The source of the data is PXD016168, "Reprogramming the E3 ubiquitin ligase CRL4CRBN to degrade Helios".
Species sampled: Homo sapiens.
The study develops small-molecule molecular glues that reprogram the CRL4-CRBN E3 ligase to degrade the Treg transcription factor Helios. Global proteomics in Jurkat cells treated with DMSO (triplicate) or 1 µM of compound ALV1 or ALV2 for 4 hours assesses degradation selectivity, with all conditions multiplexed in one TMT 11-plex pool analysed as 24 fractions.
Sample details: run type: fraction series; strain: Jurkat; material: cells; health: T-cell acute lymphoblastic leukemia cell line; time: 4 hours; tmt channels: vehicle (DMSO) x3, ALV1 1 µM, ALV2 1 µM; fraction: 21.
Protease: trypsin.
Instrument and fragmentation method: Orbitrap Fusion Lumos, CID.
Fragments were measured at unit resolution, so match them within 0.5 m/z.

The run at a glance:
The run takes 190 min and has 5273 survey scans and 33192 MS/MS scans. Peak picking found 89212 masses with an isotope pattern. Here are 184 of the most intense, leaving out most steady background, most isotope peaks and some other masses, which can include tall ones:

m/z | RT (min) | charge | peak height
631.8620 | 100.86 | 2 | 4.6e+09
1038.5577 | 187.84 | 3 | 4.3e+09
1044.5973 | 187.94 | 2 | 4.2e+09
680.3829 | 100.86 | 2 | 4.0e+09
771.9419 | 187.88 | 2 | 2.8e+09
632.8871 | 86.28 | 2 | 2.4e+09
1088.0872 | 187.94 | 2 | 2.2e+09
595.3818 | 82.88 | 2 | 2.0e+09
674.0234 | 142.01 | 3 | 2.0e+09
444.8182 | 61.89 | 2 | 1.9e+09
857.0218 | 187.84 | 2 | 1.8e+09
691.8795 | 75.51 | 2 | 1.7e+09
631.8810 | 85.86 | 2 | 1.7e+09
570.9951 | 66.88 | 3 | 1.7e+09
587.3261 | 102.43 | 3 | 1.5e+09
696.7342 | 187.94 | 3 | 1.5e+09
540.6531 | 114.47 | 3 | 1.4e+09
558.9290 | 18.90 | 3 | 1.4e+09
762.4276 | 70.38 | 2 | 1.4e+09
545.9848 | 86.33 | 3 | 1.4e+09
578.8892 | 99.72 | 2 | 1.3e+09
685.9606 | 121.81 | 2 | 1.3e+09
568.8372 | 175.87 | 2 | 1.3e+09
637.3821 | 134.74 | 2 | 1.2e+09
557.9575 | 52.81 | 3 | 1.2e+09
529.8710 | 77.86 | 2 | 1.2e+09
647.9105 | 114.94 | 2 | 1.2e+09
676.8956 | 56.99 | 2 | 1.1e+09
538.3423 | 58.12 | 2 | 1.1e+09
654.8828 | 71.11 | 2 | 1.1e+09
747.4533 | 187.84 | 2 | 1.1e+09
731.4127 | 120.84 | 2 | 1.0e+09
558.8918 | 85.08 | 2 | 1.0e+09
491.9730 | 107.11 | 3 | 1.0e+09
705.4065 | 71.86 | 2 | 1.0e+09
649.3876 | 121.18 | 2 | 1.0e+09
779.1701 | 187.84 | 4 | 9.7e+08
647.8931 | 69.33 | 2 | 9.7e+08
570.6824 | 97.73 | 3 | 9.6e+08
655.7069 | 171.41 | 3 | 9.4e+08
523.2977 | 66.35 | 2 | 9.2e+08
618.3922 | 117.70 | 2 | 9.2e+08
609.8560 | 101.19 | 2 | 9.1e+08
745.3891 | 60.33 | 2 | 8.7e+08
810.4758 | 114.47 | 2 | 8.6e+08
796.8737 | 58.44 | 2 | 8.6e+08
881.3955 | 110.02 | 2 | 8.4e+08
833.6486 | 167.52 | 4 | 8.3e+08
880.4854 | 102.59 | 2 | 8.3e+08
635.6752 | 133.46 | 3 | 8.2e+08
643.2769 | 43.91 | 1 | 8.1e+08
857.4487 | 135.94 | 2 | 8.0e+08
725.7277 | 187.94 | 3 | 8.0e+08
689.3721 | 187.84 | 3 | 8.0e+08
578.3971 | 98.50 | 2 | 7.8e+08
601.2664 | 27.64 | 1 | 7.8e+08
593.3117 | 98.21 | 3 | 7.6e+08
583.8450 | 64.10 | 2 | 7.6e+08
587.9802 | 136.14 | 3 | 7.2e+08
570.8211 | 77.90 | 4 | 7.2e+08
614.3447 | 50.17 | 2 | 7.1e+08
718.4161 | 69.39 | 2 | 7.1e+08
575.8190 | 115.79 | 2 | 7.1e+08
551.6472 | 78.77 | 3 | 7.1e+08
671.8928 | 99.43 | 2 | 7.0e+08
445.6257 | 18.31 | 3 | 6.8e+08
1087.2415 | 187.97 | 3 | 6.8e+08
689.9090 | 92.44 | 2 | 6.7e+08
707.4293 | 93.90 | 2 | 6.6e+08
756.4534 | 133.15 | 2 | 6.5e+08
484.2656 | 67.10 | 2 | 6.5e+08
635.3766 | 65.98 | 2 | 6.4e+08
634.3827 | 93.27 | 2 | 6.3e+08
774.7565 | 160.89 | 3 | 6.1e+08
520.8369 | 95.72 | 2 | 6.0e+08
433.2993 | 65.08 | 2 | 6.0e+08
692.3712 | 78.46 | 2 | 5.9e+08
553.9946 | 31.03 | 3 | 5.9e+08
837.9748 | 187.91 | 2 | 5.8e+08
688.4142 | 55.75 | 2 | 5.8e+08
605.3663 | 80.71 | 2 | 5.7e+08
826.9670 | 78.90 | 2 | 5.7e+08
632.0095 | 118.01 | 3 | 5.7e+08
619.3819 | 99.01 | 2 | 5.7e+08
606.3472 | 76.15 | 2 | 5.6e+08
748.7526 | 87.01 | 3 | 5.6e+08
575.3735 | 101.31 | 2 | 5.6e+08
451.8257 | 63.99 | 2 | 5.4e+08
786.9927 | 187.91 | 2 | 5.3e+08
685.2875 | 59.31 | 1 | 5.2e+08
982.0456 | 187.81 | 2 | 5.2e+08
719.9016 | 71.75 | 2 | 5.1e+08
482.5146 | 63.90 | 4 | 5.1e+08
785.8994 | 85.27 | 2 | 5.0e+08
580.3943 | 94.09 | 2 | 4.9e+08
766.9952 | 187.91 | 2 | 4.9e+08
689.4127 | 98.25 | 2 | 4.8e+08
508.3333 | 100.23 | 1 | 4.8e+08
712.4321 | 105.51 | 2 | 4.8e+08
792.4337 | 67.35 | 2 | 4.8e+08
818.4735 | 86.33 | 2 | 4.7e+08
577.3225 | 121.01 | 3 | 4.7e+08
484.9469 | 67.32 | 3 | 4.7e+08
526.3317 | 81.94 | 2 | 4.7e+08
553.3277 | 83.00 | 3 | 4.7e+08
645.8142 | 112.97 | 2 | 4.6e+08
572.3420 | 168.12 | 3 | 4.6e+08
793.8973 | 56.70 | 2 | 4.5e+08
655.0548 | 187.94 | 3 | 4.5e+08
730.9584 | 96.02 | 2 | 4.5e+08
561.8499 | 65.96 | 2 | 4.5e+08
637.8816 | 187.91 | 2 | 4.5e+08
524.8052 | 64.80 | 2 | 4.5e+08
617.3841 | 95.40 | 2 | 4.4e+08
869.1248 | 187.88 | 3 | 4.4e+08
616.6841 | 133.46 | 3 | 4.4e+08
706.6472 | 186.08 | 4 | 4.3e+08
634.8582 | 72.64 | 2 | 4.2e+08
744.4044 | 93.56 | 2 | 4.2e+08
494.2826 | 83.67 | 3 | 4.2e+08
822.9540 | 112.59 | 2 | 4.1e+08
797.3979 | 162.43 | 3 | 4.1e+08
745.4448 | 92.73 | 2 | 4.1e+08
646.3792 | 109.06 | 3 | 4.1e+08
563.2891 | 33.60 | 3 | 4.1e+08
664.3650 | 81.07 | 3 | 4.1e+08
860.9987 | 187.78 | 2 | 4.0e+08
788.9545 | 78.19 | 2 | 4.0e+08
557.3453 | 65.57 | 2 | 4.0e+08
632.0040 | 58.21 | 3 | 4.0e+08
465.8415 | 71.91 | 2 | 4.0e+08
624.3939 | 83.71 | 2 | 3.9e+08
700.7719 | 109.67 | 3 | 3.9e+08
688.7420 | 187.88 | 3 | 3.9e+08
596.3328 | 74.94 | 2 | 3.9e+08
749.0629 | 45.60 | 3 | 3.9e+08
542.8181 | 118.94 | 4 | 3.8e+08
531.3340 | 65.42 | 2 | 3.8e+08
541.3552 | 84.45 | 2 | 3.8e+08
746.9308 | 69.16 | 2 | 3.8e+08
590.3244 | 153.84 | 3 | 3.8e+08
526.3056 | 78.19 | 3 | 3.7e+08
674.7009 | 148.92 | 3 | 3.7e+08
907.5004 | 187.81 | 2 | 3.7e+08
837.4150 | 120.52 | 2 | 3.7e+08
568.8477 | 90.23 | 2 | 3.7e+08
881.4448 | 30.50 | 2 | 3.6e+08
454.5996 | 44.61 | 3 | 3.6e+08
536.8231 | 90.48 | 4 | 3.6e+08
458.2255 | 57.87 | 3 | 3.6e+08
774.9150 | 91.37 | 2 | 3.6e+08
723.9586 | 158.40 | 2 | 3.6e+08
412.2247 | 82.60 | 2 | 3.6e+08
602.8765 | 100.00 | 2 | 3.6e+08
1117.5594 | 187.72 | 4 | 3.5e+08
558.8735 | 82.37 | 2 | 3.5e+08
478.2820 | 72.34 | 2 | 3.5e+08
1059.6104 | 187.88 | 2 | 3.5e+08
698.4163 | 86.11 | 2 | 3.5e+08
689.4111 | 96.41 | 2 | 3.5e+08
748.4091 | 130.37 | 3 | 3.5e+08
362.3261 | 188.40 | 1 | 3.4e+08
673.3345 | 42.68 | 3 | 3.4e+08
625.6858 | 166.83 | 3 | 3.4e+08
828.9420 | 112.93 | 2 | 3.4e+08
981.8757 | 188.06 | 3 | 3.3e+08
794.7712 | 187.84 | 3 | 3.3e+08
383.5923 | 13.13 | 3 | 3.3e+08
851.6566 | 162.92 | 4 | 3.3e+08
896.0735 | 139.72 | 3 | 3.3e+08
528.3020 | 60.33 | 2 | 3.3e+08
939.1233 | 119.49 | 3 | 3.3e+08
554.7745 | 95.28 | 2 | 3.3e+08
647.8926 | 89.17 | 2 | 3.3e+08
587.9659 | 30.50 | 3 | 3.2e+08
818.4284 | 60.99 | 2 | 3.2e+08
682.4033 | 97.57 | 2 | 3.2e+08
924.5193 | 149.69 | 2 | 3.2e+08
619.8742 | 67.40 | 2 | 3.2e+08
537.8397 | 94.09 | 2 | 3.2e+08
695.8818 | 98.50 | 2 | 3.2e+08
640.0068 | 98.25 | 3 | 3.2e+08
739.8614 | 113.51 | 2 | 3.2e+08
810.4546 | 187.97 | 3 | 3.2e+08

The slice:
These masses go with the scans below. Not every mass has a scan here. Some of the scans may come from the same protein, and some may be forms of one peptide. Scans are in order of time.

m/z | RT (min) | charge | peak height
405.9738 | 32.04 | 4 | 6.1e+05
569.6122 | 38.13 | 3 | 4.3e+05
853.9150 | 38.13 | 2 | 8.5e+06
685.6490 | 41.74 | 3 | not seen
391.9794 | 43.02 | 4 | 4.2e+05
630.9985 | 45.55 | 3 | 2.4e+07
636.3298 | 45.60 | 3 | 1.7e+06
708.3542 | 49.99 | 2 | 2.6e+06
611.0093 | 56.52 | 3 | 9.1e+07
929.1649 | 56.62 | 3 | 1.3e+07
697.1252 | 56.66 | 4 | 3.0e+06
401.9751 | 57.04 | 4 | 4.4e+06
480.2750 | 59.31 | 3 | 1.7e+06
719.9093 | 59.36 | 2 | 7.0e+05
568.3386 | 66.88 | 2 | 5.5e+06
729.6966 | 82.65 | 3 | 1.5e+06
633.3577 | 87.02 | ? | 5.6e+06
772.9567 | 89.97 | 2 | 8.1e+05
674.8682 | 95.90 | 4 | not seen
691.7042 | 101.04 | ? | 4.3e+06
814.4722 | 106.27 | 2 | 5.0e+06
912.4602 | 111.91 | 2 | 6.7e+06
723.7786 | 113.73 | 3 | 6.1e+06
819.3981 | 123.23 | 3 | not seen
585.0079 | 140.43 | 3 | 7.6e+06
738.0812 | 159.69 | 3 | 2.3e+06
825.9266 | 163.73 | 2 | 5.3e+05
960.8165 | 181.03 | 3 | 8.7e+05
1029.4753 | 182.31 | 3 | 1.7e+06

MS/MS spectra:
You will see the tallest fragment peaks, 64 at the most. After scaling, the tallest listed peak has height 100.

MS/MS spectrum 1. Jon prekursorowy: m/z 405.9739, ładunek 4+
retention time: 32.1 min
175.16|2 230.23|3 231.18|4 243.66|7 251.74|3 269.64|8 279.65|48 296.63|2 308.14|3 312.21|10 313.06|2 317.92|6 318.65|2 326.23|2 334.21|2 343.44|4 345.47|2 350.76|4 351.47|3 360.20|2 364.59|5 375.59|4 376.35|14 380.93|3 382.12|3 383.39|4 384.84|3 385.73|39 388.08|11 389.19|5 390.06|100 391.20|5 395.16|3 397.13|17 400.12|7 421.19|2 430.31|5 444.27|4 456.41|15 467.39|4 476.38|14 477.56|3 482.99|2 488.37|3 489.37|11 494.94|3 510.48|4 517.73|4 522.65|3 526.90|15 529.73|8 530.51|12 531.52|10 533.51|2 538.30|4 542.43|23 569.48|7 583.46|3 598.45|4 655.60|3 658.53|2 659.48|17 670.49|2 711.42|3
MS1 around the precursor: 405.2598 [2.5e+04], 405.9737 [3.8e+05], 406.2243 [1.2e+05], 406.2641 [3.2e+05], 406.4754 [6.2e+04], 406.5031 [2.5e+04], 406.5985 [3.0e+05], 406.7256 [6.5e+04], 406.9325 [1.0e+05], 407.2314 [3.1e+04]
Assignment: [TMT6plex]-LILTHM[Oxidation]EPEHR
Confidence: very high
Identified fragments:
* 175.16 = y1
* 269.64 = y4^2+
* 312.21 = y2
* 343.44 = b1
* 456.41 = b2
* 476.38 = y7^2+
* 526.90 = y8^2+
* 538.30 = y4
* 542.43 = b7^2+
* 569.48 = b3
* 670.49 = b4

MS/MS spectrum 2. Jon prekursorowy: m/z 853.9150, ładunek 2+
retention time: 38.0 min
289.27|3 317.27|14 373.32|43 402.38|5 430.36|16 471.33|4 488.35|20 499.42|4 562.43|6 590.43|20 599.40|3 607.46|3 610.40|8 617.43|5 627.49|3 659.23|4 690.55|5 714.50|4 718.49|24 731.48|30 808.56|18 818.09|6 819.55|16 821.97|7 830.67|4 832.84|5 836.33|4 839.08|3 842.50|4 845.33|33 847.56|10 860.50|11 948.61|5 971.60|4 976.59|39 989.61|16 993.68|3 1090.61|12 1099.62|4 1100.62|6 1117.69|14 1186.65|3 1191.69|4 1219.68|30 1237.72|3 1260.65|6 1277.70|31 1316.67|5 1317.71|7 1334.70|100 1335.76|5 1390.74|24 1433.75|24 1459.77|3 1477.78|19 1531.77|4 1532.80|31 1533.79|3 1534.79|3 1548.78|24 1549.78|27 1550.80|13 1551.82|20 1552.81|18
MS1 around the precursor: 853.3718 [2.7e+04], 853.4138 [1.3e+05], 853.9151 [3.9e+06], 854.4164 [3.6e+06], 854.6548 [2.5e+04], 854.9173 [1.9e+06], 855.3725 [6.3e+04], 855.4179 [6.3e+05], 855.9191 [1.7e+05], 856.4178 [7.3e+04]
Assignment: [TMT6plex]-SLC[Carbamidomethyl]QEENEDVVR
Confidence: very high
Identified fragments:
* 289.27 = a1
* 317.27 = b1
* 373.32 = y3
* 402.38 = a2
* 430.36 = b2
* 471.33 = y4-17
* 488.35 = y4
* 562.43 = a3
* 590.43 = b3
* 599.40 = y5-18
* 617.43 = y5
* 690.55 = a4
* 714.50 = y6-17
* 718.49 = b4
* 731.48 = y6
* 819.55 = a5
* 842.50 = y7-18
* 845.33 = parent-18^2+
* 847.56 = b5
* 860.50 = y7
* 948.61 = a6
* 971.60 = y8-18
* 976.59 = b6
* 989.61 = y8
* 1090.61 = b7
* 1099.62 = y9-18
* 1100.62 = y9-17
* 1117.69 = y9
* 1191.69 = a8
* 1219.68 = b8
* 1260.65 = y10-17
* 1277.70 = y10
* 1316.67 = b9-18
* 1317.71 = b9-17
* 1334.70 = b9
* 1335.76 = b9 13C
* 1390.74 = y11
* 1433.75 = b10
* 1532.80 = b11
* 1533.79 = b11 13C

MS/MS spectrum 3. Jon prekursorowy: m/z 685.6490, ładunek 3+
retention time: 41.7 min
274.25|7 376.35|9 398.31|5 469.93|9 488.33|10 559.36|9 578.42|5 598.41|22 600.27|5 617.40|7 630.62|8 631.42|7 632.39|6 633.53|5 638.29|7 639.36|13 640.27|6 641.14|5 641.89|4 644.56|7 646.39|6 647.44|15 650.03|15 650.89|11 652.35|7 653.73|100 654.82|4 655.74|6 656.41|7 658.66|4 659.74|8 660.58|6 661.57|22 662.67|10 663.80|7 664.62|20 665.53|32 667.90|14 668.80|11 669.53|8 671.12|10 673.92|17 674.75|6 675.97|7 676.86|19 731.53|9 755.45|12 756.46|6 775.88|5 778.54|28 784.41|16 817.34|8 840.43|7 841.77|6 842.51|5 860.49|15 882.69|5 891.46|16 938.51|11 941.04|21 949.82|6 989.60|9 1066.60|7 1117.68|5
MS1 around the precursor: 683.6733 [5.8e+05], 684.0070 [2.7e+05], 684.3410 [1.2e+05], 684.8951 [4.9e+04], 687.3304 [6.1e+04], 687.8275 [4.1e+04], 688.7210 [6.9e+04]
Relative to scan 2, the neutral mass is about 348.11 Da heavier. The peaks in common include that scan's y4, y5, y6, y7, y8 and y9. Moved by the same mass: that scan's b1 to 665.53 (b4 here), b2 to 778.54 (b5 here), b3 to 938.51 (b6 here), b4 to 1066.60 (b7 here).
Assignment: [TMT6plex]-STC[Carbamidomethyl]SLC[Carbamidomethyl]QEENEDVVR
Confidence: very high
Identified fragments:
* 274.25 = y2
* 469.93 = b6^2+
* 488.33 = y4
* 559.36 = y9^2+
* 578.42 = b3
* 598.41 = b8^2+
* 617.40 = y5
* 639.36 = y10^2+
* 647.44 = b4-18
* 653.73 = b9-18^2+
* 665.53 = b4
* 731.53 = y6
* 778.54 = b5
* 784.41 = b11^2+
* 860.49 = y7
* 891.46 = b13^2+
* 938.51 = b6
* 941.04 = b14^2+
* 989.60 = y8
* 1066.60 = b7
* 1117.68 = y9

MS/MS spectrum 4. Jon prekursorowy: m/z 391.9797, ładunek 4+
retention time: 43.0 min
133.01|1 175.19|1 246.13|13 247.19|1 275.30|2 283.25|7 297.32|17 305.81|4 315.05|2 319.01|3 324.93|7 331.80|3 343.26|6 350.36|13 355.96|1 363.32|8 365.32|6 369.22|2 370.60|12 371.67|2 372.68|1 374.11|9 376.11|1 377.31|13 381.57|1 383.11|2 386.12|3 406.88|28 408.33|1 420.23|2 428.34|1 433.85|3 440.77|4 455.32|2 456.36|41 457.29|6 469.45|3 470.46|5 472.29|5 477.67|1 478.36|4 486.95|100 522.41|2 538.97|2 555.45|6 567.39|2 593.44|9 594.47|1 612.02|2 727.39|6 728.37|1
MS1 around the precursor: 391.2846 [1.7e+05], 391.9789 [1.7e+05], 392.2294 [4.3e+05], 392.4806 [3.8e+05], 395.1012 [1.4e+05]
Assignment: [TMT6plex]-ILHC[Carbamidomethyl]LARPEAR
Confidence: very high
Identified fragments:
* 246.13 = y2
* 297.32 = b3^2+
* 305.81 = y5-18^2+
* 343.26 = b1
* 350.36 = y6^2+
* 370.60 = y9^3+
* 377.31 = b4^2+
* 406.88 = y7^2+
* 433.85 = b5^2+
* 456.36 = b2
* 457.29 = b2 13C
* 469.45 = b6^2+
* 472.29 = y4
* 486.95 = y8^2+
* 555.45 = y9^2+
* 593.44 = b3
* 594.47 = b3 13C

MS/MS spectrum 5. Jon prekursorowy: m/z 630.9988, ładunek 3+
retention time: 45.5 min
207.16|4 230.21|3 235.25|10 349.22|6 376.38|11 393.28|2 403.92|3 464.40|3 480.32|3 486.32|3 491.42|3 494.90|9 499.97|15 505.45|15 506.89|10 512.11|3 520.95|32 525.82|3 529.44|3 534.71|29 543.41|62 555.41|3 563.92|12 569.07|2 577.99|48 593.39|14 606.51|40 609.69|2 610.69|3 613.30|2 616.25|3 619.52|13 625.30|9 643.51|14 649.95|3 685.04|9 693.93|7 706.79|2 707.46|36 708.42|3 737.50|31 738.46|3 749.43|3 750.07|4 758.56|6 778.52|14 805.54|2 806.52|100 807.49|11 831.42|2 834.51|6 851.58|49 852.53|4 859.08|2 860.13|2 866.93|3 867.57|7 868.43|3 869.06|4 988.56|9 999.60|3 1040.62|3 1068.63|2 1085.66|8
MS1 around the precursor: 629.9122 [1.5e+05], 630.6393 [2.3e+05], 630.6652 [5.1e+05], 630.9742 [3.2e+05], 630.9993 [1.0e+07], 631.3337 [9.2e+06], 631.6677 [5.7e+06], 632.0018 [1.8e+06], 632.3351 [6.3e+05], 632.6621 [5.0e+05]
Assignment: [TMT6plex]-YAENVPHNMTEK[TMT6plex]
Confidence: very high
Identified fragments:
* 376.38 = y1
* 393.28 = b1
* 464.40 = b2
* 494.90 = y6^2+
* 505.45 = y2
* 520.95 = b7^2+
* 543.41 = y7^2+
* 577.99 = b8^2+
* 593.39 = b3
* 606.51 = y3
* 625.30 = parent-18^3+
* 643.51 = b9^2+
* 649.95 = y9^2+
* 685.04 = b10-18^2+
* 693.93 = b10^2+
* 707.46 = b4
* 708.42 = b4 13C
* 737.50 = y4
* 738.46 = y4 13C
* 758.56 = b11^2+
* 778.52 = a5
* 806.52 = b5
* 807.49 = b5 13C
* 834.51 = y5-17
* 851.58 = y5
* 852.53 = y5 13C
* 988.56 = y6
* 1040.62 = b7
* 1068.63 = y7-17
* 1085.66 = y7

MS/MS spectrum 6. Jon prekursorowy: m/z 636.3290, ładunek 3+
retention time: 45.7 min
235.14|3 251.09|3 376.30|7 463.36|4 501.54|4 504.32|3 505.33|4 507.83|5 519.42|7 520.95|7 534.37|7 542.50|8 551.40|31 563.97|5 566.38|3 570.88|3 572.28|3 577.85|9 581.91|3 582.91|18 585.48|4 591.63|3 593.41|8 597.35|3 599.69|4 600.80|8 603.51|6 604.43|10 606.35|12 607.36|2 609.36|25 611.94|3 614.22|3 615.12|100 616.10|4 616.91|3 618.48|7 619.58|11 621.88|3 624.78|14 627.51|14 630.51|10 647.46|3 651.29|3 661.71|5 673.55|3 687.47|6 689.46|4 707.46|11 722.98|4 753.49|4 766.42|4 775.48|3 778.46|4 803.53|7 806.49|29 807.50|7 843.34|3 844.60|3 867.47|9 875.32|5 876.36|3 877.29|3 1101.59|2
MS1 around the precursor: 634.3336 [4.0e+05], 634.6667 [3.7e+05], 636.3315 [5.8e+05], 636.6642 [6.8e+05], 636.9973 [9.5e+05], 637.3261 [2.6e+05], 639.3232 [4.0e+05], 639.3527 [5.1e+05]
Compared with scan 5, the neutral mass is about 15.99 Da heavier. Recurring here: that scan's b3, b4, b5, b7^2+, b8^2+, y1, y2 and y3. Moved by the same mass, divided by the ion's charge: scan 5's b11^2+ to 766.42, y4 to 753.49, y5 to 867.47, y7 to 1101.59, y7^2+ to 551.40.
Assignment: [TMT6plex]-YAENVPHNM[Oxidation]TEK[TMT6plex]
Confidence: very high
Identified fragments:
* 376.30 = y1
* 505.33 = y2
* 520.95 = b7^2+
* 551.40 = y7^2+
* 577.85 = b8^2+
* 593.41 = b3
* 606.35 = y3
* 607.36 = y3 13C
* 630.51 = parent-18^3+
* 707.46 = b4
* 753.49 = y4
* 766.42 = b11^2+
* 806.49 = b5
* 807.50 = b5 13C
* 867.47 = y5
* 1101.59 = y7

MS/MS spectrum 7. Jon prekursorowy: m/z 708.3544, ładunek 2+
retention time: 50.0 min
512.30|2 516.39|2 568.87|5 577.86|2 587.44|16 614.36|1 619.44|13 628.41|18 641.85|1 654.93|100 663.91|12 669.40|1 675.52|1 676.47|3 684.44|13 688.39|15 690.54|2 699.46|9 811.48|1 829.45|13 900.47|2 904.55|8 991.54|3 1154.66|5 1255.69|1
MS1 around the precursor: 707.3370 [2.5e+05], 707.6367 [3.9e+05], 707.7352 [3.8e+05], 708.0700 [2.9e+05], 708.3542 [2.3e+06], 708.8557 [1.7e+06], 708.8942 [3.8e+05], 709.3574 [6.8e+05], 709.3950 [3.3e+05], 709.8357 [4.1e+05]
Assignment: [TMT6plex]-TGQAPGYSYTAA
Confidence: very high
Identified fragments:
* 512.30 = y5
* 516.39 = b3
* 587.44 = b4
* 684.44 = b5
* 699.46 = parent-18^2+
* 811.48 = y8-18
* 829.45 = y8
* 904.55 = b7
* 991.54 = b8
* 1154.66 = b9
* 1255.69 = b10

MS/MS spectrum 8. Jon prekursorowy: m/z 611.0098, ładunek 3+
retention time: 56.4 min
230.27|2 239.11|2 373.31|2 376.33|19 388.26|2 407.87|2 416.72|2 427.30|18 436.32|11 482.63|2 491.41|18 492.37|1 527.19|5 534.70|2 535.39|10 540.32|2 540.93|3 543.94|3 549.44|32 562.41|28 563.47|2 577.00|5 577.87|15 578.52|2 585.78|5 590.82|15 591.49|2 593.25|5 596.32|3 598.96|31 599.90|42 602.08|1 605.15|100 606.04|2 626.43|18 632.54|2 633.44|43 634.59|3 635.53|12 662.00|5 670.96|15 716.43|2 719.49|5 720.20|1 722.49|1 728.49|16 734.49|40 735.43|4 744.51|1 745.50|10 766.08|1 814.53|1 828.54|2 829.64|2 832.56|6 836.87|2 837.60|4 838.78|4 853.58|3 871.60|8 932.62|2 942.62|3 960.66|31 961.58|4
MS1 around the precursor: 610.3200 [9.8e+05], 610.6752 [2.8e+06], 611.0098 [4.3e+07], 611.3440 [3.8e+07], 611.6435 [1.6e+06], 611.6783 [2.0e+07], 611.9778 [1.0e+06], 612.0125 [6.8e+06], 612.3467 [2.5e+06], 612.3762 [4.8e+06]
Assignment: [TMT6plex]-ASPLFSQHTAADK[TMT6plex]
Confidence: very high
Identified fragments:
* 376.33 = y1
* 388.26 = b2
* 416.72 = b6^2+
* 427.30 = y6-18^2+
* 436.32 = y6^2+
* 491.41 = y2
* 492.37 = y2 13C
* 540.32 = b8-18^2+
* 543.94 = y8^2+
* 549.44 = b8^2+
* 562.41 = y3
* 563.47 = y3 13C
* 590.82 = b9-18^2+
* 599.90 = b9^2+
* 605.15 = parent-18^3+
* 626.43 = b10-18^2+
* 633.44 = y4
* 634.59 = y4 13C
* 635.53 = b10^2+
* 662.00 = b11-18^2+
* 670.96 = b11^2+
* 719.49 = b12-18^2+
* 728.49 = b12^2+
* 734.49 = y5
* 735.43 = y5 13C
* 745.50 = b5
* 832.56 = b6
* 853.58 = y6-18
* 871.60 = y6
* 942.62 = b7-18
* 960.66 = b7
* 961.58 = b7 13C

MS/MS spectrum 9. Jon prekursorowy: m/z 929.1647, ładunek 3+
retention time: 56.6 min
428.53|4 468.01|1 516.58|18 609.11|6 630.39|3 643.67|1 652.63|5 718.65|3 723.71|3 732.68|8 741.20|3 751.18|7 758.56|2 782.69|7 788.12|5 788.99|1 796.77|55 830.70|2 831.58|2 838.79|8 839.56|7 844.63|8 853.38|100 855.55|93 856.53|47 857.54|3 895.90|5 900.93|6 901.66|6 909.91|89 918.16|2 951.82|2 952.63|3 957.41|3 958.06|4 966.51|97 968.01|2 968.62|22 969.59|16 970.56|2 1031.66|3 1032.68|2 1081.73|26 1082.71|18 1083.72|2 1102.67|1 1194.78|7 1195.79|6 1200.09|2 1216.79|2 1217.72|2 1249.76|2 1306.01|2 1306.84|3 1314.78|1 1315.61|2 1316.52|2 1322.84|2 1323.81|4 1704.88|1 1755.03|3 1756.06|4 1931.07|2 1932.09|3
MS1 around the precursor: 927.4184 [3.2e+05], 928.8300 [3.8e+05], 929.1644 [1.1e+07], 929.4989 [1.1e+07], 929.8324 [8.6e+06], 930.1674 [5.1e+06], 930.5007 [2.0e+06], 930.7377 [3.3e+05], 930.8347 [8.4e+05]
Assignment: [TMT6plex]-K[TMT6plex]NTNDANSC[Carbamidomethyl]QIIIPQNQVNR
Confidence: very high
Identified fragments:
* 428.53 = y7^2+
* 516.58 = b5^2+
* 609.11 = b7^2+
* 630.39 = y5
* 652.63 = b8^2+
* 732.68 = b9^2+
* 796.77 = b10^2+
* 853.38 = b11^2+
* 855.55 = y7
* 856.53 = y7 13C
* 909.91 = b12^2+
* 966.51 = b13^2+
* 968.62 = y8
* 969.59 = y8 13C
* 1031.66 = b5
* 1032.68 = b5 13C
* 1081.73 = y9
* 1082.71 = y9 13C
* 1102.67 = b6
* 1194.78 = y10
* 1195.79 = y10 13C
* 1216.79 = b7
* 1322.84 = y11
* 1704.88 = b11
* 1755.03 = y15
* 1931.07 = b13

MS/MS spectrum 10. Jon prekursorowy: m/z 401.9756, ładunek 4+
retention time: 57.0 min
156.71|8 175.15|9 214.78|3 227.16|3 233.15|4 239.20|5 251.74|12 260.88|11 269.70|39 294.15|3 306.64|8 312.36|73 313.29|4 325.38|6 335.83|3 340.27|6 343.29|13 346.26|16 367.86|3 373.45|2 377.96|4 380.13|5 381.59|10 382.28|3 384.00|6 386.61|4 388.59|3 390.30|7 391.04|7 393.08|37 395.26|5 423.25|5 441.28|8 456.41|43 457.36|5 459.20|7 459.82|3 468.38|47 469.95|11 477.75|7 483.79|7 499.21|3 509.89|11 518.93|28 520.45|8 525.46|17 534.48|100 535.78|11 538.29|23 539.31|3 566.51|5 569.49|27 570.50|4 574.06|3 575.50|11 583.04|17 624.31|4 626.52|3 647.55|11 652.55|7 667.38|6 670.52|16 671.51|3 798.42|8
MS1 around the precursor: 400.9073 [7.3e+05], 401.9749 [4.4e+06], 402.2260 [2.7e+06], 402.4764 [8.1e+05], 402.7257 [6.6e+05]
Against scan 1, the neutral mass is about 15.99 Da lighter. Shared peaks include scan 1's b1, b2, b3, b4, y1, y2, y4 and y4^2+. Shifted by that mass, divided by the ion's charge: scan 1's b7^2+ to 534.48, y7^2+ to 468.38, y8^2+ to 518.93.
Assignment: [TMT6plex]-LILTHMEPEHR
Confidence: very high
Identified fragments:
* 156.71 = y2^2+
* 175.15 = y1
* 269.70 = y4^2+
* 312.36 = y2
* 343.29 = b1
* 346.26 = y8^3+
* 423.25 = y3-18
* 441.28 = y3
* 456.41 = b2
* 457.36 = b2 13C
* 468.38 = y7^2+
* 469.95 = b6^2+
* 509.89 = y8-18^2+
* 518.93 = y8^2+
* 525.46 = b7-18^2+
* 534.48 = b7^2+
* 538.29 = y4
* 539.31 = y4 13C
* 569.49 = b3
* 570.50 = b3 13C
* 575.50 = y9^2+
* 583.04 = b8^2+
* 647.55 = b9^2+
* 652.55 = b4-18
* 667.38 = y5
* 670.52 = b4
* 671.51 = b4 13C
* 798.42 = y6

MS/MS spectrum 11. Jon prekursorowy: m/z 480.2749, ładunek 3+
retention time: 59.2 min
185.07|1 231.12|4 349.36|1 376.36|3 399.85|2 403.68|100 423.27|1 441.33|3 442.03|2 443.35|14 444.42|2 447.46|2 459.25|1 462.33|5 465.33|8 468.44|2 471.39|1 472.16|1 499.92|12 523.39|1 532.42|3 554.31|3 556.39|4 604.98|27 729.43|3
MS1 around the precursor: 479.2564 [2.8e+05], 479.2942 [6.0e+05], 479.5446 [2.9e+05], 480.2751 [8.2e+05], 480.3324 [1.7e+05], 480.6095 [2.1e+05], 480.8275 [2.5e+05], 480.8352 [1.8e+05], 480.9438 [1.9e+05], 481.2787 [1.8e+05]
Assignment: DDPIISTHLAK[TMT6plex]
Confidence: very high
Identified fragments:
* 231.12 = b2
* 376.36 = y1
* 399.85 = y5^2+
* 403.68 = y9^3+
* 441.33 = b4
* 443.35 = y6^2+
* 499.92 = y7^2+
* 532.42 = b10^2+
* 554.31 = b5
* 556.39 = y8^2+
* 604.98 = y9^2+

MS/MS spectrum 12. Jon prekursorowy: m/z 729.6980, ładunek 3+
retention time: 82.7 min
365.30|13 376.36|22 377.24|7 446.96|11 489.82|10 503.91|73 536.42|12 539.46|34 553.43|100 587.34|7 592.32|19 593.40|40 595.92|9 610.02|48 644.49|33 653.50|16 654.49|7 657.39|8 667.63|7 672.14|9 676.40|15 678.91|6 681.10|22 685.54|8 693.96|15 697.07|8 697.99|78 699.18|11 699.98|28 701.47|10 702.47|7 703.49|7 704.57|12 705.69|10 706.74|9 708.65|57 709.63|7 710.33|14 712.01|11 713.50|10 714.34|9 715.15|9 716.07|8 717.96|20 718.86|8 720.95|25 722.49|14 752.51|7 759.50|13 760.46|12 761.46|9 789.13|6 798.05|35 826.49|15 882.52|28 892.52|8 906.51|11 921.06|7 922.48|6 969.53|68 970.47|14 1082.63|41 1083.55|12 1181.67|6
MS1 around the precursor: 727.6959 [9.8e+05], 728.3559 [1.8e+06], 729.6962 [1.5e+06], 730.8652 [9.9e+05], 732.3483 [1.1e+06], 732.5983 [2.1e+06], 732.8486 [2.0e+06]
Assignment: [TMT6plex]-ASGFHYNVLSC[Carbamidomethyl]EGC[Carbamidomethyl]K[TMT6plex]
Confidence: very high
Identified fragments:
* 365.30 = b5^2+
* 376.36 = y1
* 377.24 = y1 13C
* 446.96 = b6^2+
* 503.91 = b7^2+
* 536.42 = y2
* 553.43 = b8^2+
* 592.32 = b4
* 593.40 = y3
* 610.02 = b9^2+
* 644.49 = b10-18^2+
* 653.50 = b10^2+
* 701.47 = a5
* 720.95 = y10-18^2+
* 722.49 = y4
* 789.13 = b12-18^2+
* 798.05 = b12^2+
* 826.49 = b13^2+
* 882.52 = y5
* 892.52 = b6
* 906.51 = b14^2+
* 969.53 = y6
* 970.47 = y6 13C
* 1082.63 = y7
* 1083.55 = y7 13C
* 1181.67 = y8

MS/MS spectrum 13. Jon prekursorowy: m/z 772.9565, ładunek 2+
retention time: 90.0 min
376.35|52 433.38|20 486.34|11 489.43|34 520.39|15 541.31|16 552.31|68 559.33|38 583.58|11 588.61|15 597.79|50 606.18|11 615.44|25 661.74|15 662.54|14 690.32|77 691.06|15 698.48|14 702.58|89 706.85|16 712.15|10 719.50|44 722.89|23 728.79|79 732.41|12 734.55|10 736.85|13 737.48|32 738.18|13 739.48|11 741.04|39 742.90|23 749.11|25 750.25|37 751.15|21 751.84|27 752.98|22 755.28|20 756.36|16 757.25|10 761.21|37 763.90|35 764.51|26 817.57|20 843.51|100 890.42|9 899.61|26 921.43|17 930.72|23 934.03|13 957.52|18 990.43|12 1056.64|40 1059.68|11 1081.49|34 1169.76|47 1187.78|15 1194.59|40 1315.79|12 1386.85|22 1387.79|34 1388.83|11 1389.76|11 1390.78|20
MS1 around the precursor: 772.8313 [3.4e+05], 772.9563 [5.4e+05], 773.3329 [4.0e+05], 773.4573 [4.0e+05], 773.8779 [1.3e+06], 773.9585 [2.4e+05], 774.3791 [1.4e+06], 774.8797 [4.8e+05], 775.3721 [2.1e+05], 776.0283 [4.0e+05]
Assignment: [TMT6plex]-GAQELDNVIK[TMT6plex]
Confidence: very high
Identified fragments:
* 376.35 = y1
* 486.34 = b3
* 489.43 = y2
* 588.61 = y3
* 615.44 = b4
* 702.58 = y4
* 763.90 = parent-18^2+
* 817.57 = y5
* 843.51 = b6
* 930.72 = y6
* 957.52 = b7
* 1056.64 = b8
* 1059.68 = y7
* 1169.76 = b9
* 1187.78 = y8

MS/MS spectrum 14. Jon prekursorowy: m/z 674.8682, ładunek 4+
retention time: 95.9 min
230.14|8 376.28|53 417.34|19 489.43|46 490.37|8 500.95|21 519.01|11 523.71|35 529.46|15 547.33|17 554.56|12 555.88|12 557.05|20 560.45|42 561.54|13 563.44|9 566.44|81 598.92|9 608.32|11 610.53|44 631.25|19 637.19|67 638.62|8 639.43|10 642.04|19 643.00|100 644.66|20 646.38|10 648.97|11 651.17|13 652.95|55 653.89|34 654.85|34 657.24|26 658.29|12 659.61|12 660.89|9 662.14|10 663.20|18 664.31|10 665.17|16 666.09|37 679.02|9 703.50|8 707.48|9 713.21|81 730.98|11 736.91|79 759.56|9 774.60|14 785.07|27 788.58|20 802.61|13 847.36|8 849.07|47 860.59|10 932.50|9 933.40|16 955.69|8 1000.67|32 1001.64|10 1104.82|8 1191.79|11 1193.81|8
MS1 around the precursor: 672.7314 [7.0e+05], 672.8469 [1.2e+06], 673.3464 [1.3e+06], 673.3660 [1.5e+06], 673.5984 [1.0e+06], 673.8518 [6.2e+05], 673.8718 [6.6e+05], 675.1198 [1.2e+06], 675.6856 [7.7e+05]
Assignment: [TMT6plex]-K[TMT6plex]MN[Deamidated]GTLDHPDQPDLDAIK[TMT6plex]
Confidence: high
Identified fragments:
* 376.28 = y1
* 417.34 = b3^2+
* 489.43 = y2
* 490.37 = y2 13C
* 500.95 = y7^2+
* 523.71 = b10^3+
* 560.45 = y3
* 561.54 = y3 13C
* 566.44 = b11^3+
* 610.53 = b7^2+
* 637.19 = b13^3+
* 679.02 = b8^2+
* 713.21 = b15^3+
* 736.91 = b16^3+
* 785.07 = b10^2+
* 788.58 = y5
* 849.07 = b11^2+
* 932.50 = y15^2+
* 1000.67 = y7
* 1001.64 = y7 13C
* 1104.82 = b16^2+ or b6
* 1191.79 = a7

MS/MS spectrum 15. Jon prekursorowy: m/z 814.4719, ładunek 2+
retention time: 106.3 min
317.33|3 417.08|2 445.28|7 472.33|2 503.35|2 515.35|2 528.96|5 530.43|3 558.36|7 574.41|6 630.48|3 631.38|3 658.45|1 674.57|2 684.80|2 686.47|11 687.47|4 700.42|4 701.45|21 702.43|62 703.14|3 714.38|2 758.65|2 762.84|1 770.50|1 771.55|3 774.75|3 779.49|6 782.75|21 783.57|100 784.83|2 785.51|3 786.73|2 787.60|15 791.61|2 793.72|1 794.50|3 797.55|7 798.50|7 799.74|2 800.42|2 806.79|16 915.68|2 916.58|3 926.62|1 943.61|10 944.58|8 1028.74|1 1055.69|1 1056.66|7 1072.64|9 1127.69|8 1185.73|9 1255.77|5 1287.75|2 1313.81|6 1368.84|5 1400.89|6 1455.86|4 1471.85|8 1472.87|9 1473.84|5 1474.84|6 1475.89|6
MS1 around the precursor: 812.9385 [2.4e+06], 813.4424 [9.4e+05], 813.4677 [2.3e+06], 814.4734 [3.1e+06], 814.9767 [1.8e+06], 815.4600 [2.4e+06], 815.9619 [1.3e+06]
Assignment: not identified

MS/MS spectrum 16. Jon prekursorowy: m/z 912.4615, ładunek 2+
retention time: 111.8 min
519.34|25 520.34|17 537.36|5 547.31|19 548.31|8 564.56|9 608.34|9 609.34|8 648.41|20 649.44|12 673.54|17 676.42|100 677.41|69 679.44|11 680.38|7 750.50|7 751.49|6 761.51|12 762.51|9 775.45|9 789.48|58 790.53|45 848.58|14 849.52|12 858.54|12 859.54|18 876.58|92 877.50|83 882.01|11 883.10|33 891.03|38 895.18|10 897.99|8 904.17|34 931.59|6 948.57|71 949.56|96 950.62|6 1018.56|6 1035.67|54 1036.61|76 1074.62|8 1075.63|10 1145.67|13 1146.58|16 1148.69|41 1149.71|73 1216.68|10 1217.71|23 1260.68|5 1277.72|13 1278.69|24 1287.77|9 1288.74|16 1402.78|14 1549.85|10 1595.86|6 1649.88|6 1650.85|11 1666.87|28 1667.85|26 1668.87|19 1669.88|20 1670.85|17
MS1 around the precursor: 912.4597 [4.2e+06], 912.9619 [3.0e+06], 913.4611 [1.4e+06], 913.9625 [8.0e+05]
Assignment: [TMT6plex]-N[Ammonia-loss]GYELSPTAAANFTR
Confidence: moderate
Identified fragments:
* 519.34 = a3 or y4-18
* 537.36 = y4
* 547.31 = b3
* 548.31 = b3 13C
* 608.34 = y5
* 648.41 = a4
* 676.42 = b4
* 679.44 = y6
* 750.50 = y7
* 761.51 = a5
* 789.48 = b5
* 848.58 = a6
* 858.54 = b6-18
* 859.54 = b6-17
* 876.58 = b6
* 931.59 = y9-17
* 948.57 = y9
* 1018.56 = y10-17
* 1035.67 = y10
* 1074.62 = b8
* 1145.67 = b9
* 1148.69 = y11
* 1216.68 = b10
* 1260.68 = y12-17
* 1277.72 = y12
* 1287.77 = b11
* 1649.88 = b14

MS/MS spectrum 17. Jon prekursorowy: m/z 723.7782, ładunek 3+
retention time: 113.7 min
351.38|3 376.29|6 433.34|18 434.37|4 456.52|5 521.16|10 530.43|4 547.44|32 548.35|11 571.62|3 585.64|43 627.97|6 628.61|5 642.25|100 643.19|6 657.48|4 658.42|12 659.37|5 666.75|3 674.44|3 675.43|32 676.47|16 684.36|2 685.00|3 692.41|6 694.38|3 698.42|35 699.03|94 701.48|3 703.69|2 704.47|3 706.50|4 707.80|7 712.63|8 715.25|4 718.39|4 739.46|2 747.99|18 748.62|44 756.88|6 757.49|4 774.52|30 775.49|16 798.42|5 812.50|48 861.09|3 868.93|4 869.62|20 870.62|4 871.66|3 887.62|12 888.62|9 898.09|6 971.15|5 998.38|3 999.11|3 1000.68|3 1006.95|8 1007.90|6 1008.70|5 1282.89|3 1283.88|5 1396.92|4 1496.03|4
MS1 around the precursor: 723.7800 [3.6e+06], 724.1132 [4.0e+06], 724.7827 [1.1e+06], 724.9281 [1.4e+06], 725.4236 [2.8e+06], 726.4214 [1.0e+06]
Assignment: [TMT6plex]-NK[TMT6plex]PIEEIIVQNGK[TMT6plex]
Confidence: very high
Identified fragments:
* 351.38 = b2^2+
* 376.29 = y1
* 433.34 = y2
* 434.37 = y2 13C
* 456.52 = b4^2+
* 521.16 = b5^2+
* 530.43 = y3-17
* 547.44 = y3
* 548.35 = y3 13C
* 585.64 = b6^2+
* 642.25 = b7^2+
* 657.48 = y4-18
* 658.42 = y4-17
* 659.37 = y4-17 13C
* 675.43 = y4
* 676.47 = y4 13C
* 698.42 = b8^2+
* 701.48 = b2
* 747.99 = b9^2+
* 757.49 = y5-17
* 774.52 = y5
* 775.49 = y5 13C
* 798.42 = b3
* 812.50 = b10^2+
* 887.62 = y6
* 1000.68 = y7
* 1282.89 = b7

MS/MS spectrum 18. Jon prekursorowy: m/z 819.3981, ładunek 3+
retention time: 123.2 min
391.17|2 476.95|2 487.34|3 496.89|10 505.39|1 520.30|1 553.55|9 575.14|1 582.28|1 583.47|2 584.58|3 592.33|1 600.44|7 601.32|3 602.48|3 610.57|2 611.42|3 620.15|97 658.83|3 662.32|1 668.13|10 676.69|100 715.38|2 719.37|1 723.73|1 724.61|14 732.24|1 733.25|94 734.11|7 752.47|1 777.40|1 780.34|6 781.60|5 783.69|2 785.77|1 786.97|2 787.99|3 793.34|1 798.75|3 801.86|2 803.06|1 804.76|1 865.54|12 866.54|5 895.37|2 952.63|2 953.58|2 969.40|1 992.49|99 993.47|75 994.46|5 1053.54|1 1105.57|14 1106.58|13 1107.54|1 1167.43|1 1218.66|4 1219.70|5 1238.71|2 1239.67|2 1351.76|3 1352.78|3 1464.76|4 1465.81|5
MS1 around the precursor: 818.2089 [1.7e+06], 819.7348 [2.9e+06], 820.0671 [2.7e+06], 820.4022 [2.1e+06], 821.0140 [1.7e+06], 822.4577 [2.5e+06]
Assignment: [TMT6plex]-STSSC[Carbamidomethyl]ISTNALLPDPYESER
Confidence: very high
Identified fragments:
* 487.34 = b3-18
* 496.89 = y8^2+
* 553.55 = y9^2+
* 620.15 = b10^2+
* 676.69 = b11^2+
* 733.25 = b12^2+
* 780.34 = y6
* 781.60 = b13^2+
* 865.54 = b6
* 866.54 = b6 13C
* 895.37 = y7
* 992.49 = y8
* 993.47 = y8 13C
* 1105.57 = y9
* 1218.66 = y10
* 1238.71 = b10
* 1239.67 = b10 13C
* 1351.76 = b11
* 1464.76 = b12

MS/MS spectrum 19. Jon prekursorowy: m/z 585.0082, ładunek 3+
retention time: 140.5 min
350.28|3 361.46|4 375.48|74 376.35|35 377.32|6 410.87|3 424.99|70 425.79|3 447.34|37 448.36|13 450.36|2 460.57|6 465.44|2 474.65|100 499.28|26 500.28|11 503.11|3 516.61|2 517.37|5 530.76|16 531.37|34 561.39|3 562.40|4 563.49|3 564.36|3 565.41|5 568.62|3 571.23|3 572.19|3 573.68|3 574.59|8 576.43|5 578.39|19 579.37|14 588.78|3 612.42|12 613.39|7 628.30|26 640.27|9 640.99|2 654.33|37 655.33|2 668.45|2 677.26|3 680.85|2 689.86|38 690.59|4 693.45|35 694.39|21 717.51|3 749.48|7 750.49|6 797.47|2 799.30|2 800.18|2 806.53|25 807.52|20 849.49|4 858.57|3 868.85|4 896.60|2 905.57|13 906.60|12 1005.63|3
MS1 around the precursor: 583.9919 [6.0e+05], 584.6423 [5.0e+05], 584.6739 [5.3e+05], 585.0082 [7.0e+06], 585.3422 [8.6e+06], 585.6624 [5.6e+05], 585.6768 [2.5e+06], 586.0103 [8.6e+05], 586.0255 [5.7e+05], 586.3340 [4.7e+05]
Assignment: [TMT6plex]-PGDLHVVLDMAK[TMT6plex]
Confidence: very high
Identified fragments:
* 375.48 = b5^2+
* 376.35 = y1
* 377.32 = y1 13C
* 424.99 = b6^2+
* 447.34 = y2
* 448.36 = y2 13C
* 474.65 = b7^2+
* 499.28 = b3
* 500.28 = b3 13C
* 530.76 = b8^2+
* 561.39 = y3-17
* 578.39 = y3
* 612.42 = b4
* 628.30 = y9^2+
* 654.33 = b10^2+
* 689.86 = b11^2+
* 693.45 = y4
* 749.48 = b5
* 806.53 = y5
* 905.57 = y6

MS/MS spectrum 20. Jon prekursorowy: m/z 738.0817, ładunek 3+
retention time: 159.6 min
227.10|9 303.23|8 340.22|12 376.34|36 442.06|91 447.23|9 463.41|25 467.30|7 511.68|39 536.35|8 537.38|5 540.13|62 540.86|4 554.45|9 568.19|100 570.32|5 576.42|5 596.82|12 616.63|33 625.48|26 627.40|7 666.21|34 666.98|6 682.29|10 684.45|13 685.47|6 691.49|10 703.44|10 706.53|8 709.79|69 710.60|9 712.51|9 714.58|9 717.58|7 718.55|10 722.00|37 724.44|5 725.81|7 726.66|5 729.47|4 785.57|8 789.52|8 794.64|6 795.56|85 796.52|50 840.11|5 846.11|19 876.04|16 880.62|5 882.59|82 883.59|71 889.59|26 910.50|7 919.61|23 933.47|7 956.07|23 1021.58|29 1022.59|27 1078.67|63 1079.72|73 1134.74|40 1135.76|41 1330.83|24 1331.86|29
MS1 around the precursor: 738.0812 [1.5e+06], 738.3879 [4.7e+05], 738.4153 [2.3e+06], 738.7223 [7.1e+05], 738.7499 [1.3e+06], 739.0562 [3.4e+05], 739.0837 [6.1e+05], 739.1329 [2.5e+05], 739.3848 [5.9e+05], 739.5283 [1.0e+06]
Assignment: [TMT6plex]-GIVN[Ammonia-loss]GAAPELPVPTGGPAVGAR
Confidence: moderate
Identified fragments:
* 303.23 = y3
* 442.06 = y10^2+
* 540.13 = y12^2+
* 570.32 = y6
* 596.82 = y13^2+
* 616.63 = b11^2+
* 625.48 = a5
* 627.40 = y7
* 666.21 = b12^2+
* 684.45 = y8
* 685.47 = y8 13C
* 706.53 = b6-18
* 709.79 = y15^2+
* 714.58 = b13^2+
* 724.44 = b6
* 785.57 = y9
* 795.56 = b7
* 796.52 = b7 13C
* 882.59 = y10
* 1021.58 = b9
* 1078.67 = y12
* 1134.74 = b10
* 1330.83 = b12

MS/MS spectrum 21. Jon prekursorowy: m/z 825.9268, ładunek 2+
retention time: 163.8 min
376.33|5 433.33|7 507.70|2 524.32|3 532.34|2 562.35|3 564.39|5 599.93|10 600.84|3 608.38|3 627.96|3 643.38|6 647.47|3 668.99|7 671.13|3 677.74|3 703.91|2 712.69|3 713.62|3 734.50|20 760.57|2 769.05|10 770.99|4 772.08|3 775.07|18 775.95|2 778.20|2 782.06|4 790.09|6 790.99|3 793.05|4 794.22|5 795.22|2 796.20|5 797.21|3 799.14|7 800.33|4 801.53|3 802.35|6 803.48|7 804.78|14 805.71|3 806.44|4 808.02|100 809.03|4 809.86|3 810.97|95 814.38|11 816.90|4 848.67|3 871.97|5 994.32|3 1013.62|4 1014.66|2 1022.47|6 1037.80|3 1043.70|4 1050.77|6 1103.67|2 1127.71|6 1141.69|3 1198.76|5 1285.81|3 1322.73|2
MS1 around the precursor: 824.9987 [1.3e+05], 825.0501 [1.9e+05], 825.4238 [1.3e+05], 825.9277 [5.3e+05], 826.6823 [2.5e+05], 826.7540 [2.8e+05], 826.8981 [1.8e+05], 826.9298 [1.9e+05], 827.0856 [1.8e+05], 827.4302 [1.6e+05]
Assignment: [TMT6plex]-VPSTEAEALASSLM[Oxidation]
Confidence: moderate
Identified fragments:
* 524.32 = y5
* 814.38 = b6
* 1127.71 = b9
* 1198.76 = b10
* 1285.81 = b11
* 1322.73 = y13

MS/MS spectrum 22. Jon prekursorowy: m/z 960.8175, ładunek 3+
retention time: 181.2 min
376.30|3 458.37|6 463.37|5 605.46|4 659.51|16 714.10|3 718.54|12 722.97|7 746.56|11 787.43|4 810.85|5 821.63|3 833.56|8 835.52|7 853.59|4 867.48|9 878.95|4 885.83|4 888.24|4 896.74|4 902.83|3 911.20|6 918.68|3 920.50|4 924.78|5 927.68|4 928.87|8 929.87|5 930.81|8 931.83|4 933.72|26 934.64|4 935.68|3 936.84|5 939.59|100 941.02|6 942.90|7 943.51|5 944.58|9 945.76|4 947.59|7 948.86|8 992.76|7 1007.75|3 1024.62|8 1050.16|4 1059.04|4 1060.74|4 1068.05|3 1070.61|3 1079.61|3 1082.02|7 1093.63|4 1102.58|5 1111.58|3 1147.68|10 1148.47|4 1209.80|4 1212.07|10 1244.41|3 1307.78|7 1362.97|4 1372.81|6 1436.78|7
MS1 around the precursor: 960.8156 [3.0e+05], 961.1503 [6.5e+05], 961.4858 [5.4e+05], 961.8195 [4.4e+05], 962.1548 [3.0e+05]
Assignment: [TMT6plex]-LDFLPEMM[Oxidation]VDHC[Carbamidomethyl]SLNSSPVSK[TMT6plex]
Confidence: low
Alternative assignments: [TMT6plex]-LDFLPEM[Oxidation]MVDHC[Carbamidomethyl]SLNSSPVSK[TMT6plex], low
The peaks do not settle the modification site.
Identified fragments (best match):
* 376.30 = y1
* 458.37 = b2
* 463.37 = y2
* 605.46 = b3
* 659.51 = y4
* 718.54 = b4
* 722.97 = y11^2+
* 746.56 = y5
* 787.43 = b11^2+
* 833.56 = y6
* 867.48 = b12^2+
* 944.58 = b6
* 945.76 = b6 13C
* 947.59 = y7
* 1024.62 = b15^2+ or y16-18^2+
* 1060.74 = y8
* 1068.05 = b16^2+
* 1082.02 = y17^2+
* 1111.58 = b17^2+
* 1147.68 = y9
* 1209.80 = b19^2+
* 1212.07 = y19^2+
* 1307.78 = y10
* 1436.78 = b10

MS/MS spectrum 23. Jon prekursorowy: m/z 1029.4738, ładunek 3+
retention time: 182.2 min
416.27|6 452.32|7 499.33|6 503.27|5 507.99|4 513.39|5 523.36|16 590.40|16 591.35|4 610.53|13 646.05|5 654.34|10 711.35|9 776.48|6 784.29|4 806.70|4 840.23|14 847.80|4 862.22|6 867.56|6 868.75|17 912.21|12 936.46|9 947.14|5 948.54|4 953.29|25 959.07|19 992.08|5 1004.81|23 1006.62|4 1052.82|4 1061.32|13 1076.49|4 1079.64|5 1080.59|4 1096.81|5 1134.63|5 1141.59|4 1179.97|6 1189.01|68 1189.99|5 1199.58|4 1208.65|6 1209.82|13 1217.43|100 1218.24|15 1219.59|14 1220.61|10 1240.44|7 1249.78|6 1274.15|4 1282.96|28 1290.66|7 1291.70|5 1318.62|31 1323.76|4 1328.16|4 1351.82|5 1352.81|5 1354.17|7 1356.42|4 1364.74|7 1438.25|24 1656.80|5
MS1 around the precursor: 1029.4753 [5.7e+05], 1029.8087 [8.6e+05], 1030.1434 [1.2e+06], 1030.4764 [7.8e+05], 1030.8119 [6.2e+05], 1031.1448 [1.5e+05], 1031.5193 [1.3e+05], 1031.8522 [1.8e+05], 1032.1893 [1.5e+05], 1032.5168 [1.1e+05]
Assignment: [Acetyl]-AVPAAAMGPSALGQSGPGSM[Oxidation]APWC[Carbamidomethyl]SVSSGPSR
Confidence: very high
Identified fragments:
* 416.27 = y4
* 452.32 = b5
* 503.27 = y5
* 523.36 = b6
* 590.40 = y6
* 591.35 = y6 13C
* 610.53 = y11^2+
* 654.34 = b7
* 711.35 = b8
* 776.48 = y8
* 840.23 = y16^2+
* 868.75 = y17^2+
* 912.21 = y18^2+
* 936.46 = y9
* 948.54 = b11-18
* 1004.81 = y20^2+
* 1061.32 = y21^2+
* 1079.64 = b12
* 1080.59 = b12 13C
* 1096.81 = y22^2+
* 1189.01 = y24^2+
* 1199.58 = b25^2+
* 1217.43 = y25^2+
* 1219.59 = y11
* 1220.61 = y11 13C
* 1282.96 = y26^2+
* 1290.66 = y12
* 1291.70 = y12 13C
* 1351.82 = b15
* 1352.81 = b15 13C
* 1364.74 = b29^2+

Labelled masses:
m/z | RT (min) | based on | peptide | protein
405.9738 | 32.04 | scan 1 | [TMT6plex]-LILTHM[Oxidation]EPEHR | TTI2
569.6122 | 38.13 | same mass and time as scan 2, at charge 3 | [TMT6plex]-SLC[Carbamidomethyl]QEENEDVVR | NSUN5
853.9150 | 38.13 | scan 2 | [TMT6plex]-SLC[Carbamidomethyl]QEENEDVVR | NSUN5
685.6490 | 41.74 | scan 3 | [TMT6plex]-STC[Carbamidomethyl]SLC[Carbamidomethyl]QEENEDVVR | NSUN5
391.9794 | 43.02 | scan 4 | [TMT6plex]-ILHC[Carbamidomethyl]LARPEAR | TTI2
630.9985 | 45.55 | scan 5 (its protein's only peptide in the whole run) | [TMT6plex]-YAENVPHNMTEK[TMT6plex] | GTF2H1 (rests on one peptide)
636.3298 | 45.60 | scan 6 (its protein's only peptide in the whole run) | [TMT6plex]-YAENVPHNM[Oxidation]TEK[TMT6plex] | GTF2H1 (rests on one peptide)
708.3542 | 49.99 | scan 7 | [TMT6plex]-TGQAPGYSYTAA | CYCS
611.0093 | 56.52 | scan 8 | [TMT6plex]-ASPLFSQHTAADK[TMT6plex] | TSR1
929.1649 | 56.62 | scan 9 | [TMT6plex]-K[TMT6plex]NTNDANSC[Carbamidomethyl]QIIIPQNQVNR | GDI2 (or a close relative)
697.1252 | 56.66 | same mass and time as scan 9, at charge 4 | [TMT6plex]-K[TMT6plex]NTNDANSC[Carbamidomethyl]QIIIPQNQVNR | GDI2 (or a close relative)
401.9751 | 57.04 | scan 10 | [TMT6plex]-LILTHMEPEHR | TTI2
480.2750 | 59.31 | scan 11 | DDPIISTHLAK[TMT6plex] | PSMD11
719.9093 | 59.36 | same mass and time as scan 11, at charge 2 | DDPIISTHLAK[TMT6plex] | PSMD11
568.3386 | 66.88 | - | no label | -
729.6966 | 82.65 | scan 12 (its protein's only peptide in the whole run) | [TMT6plex]-ASGFHYNVLSC[Carbamidomethyl]EGC[Carbamidomethyl]K[TMT6plex] | NR1H3 (or a close relative) (rests on one peptide)
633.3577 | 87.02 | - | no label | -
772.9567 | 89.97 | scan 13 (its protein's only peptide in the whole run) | [TMT6plex]-GAQELDNVIK[TMT6plex] | SKAP1 (rests on one peptide)
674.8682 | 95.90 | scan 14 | [TMT6plex]-K[TMT6plex]MN[Deamidated]GTLDHPDQPDLDAIK[TMT6plex] | CELF1
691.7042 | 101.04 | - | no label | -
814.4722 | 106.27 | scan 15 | no label | -
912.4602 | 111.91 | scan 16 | [TMT6plex]-N[Ammonia-loss]GYELSPTAAANFTR (uncertain) | PSMB2, if the peptide is right
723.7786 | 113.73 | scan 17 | [TMT6plex]-NK[TMT6plex]PIEEIIVQNGK[TMT6plex] | GDI2
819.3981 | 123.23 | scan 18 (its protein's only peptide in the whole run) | [TMT6plex]-STSSC[Carbamidomethyl]ISTNALLPDPYESER | SETD7 (rests on one peptide)
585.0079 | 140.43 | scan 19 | [TMT6plex]-PGDLHVVLDMAK[TMT6plex] | TSR1
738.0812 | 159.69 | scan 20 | [TMT6plex]-GIVN[Ammonia-loss]GAAPELPVPTGGPAVGAR (uncertain) | ATP6V1B2, if the peptide is right
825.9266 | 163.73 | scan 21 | [TMT6plex]-VPSTEAEALASSLM[Oxidation] (uncertain) | GDI2, if the peptide is right
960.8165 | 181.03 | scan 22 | [TMT6plex]-LDFLPEMM[Oxidation]VDHC[Carbamidomethyl]SLNSSPVSK[TMT6plex] (site uncertain) | CELF1
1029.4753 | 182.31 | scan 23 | [Acetyl]-AVPAAAMGPSALGQSGPGSM[Oxidation]APWC[Carbamidomethyl]SVSSGPSR | THOC3

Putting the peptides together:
- Scans 1, 4 and 10: 2 peptides of TELO2-interacting protein 2 (TTI2, Q6NXR4). These scans cover residues 33-43 and 345-355 of its 508 residues.
- Scans 2 and 3: 2 peptides of 28S rRNA (cytosine-C(5))-methyltransferase (NSUN5, Q96P11). These scans cover residues 357-371 of its 429 residues.
- Scans 8 and 19: 2 peptides of Pre-rRNA-processing protein TSR1 homolog (TSR1, Q2NL82). These scans cover residues 140-151 and 625-637 of its 804 residues.
- Scans 9 and 17: 2 peptides of Rab GDP dissociation inhibitor beta (GDI2, P50395). These scans cover residues 252-264 and 309-328 of its 445 residues. 1 of the peptides could also come from a close relative. Scan 21 may belong here too.
- Scans 14 and 22: 2 peptides of Isoform 4 of CUGBP Elav-like family member 1 (CELF1, Q92879-4). These scans cover residues 6-44 of its 512 residues.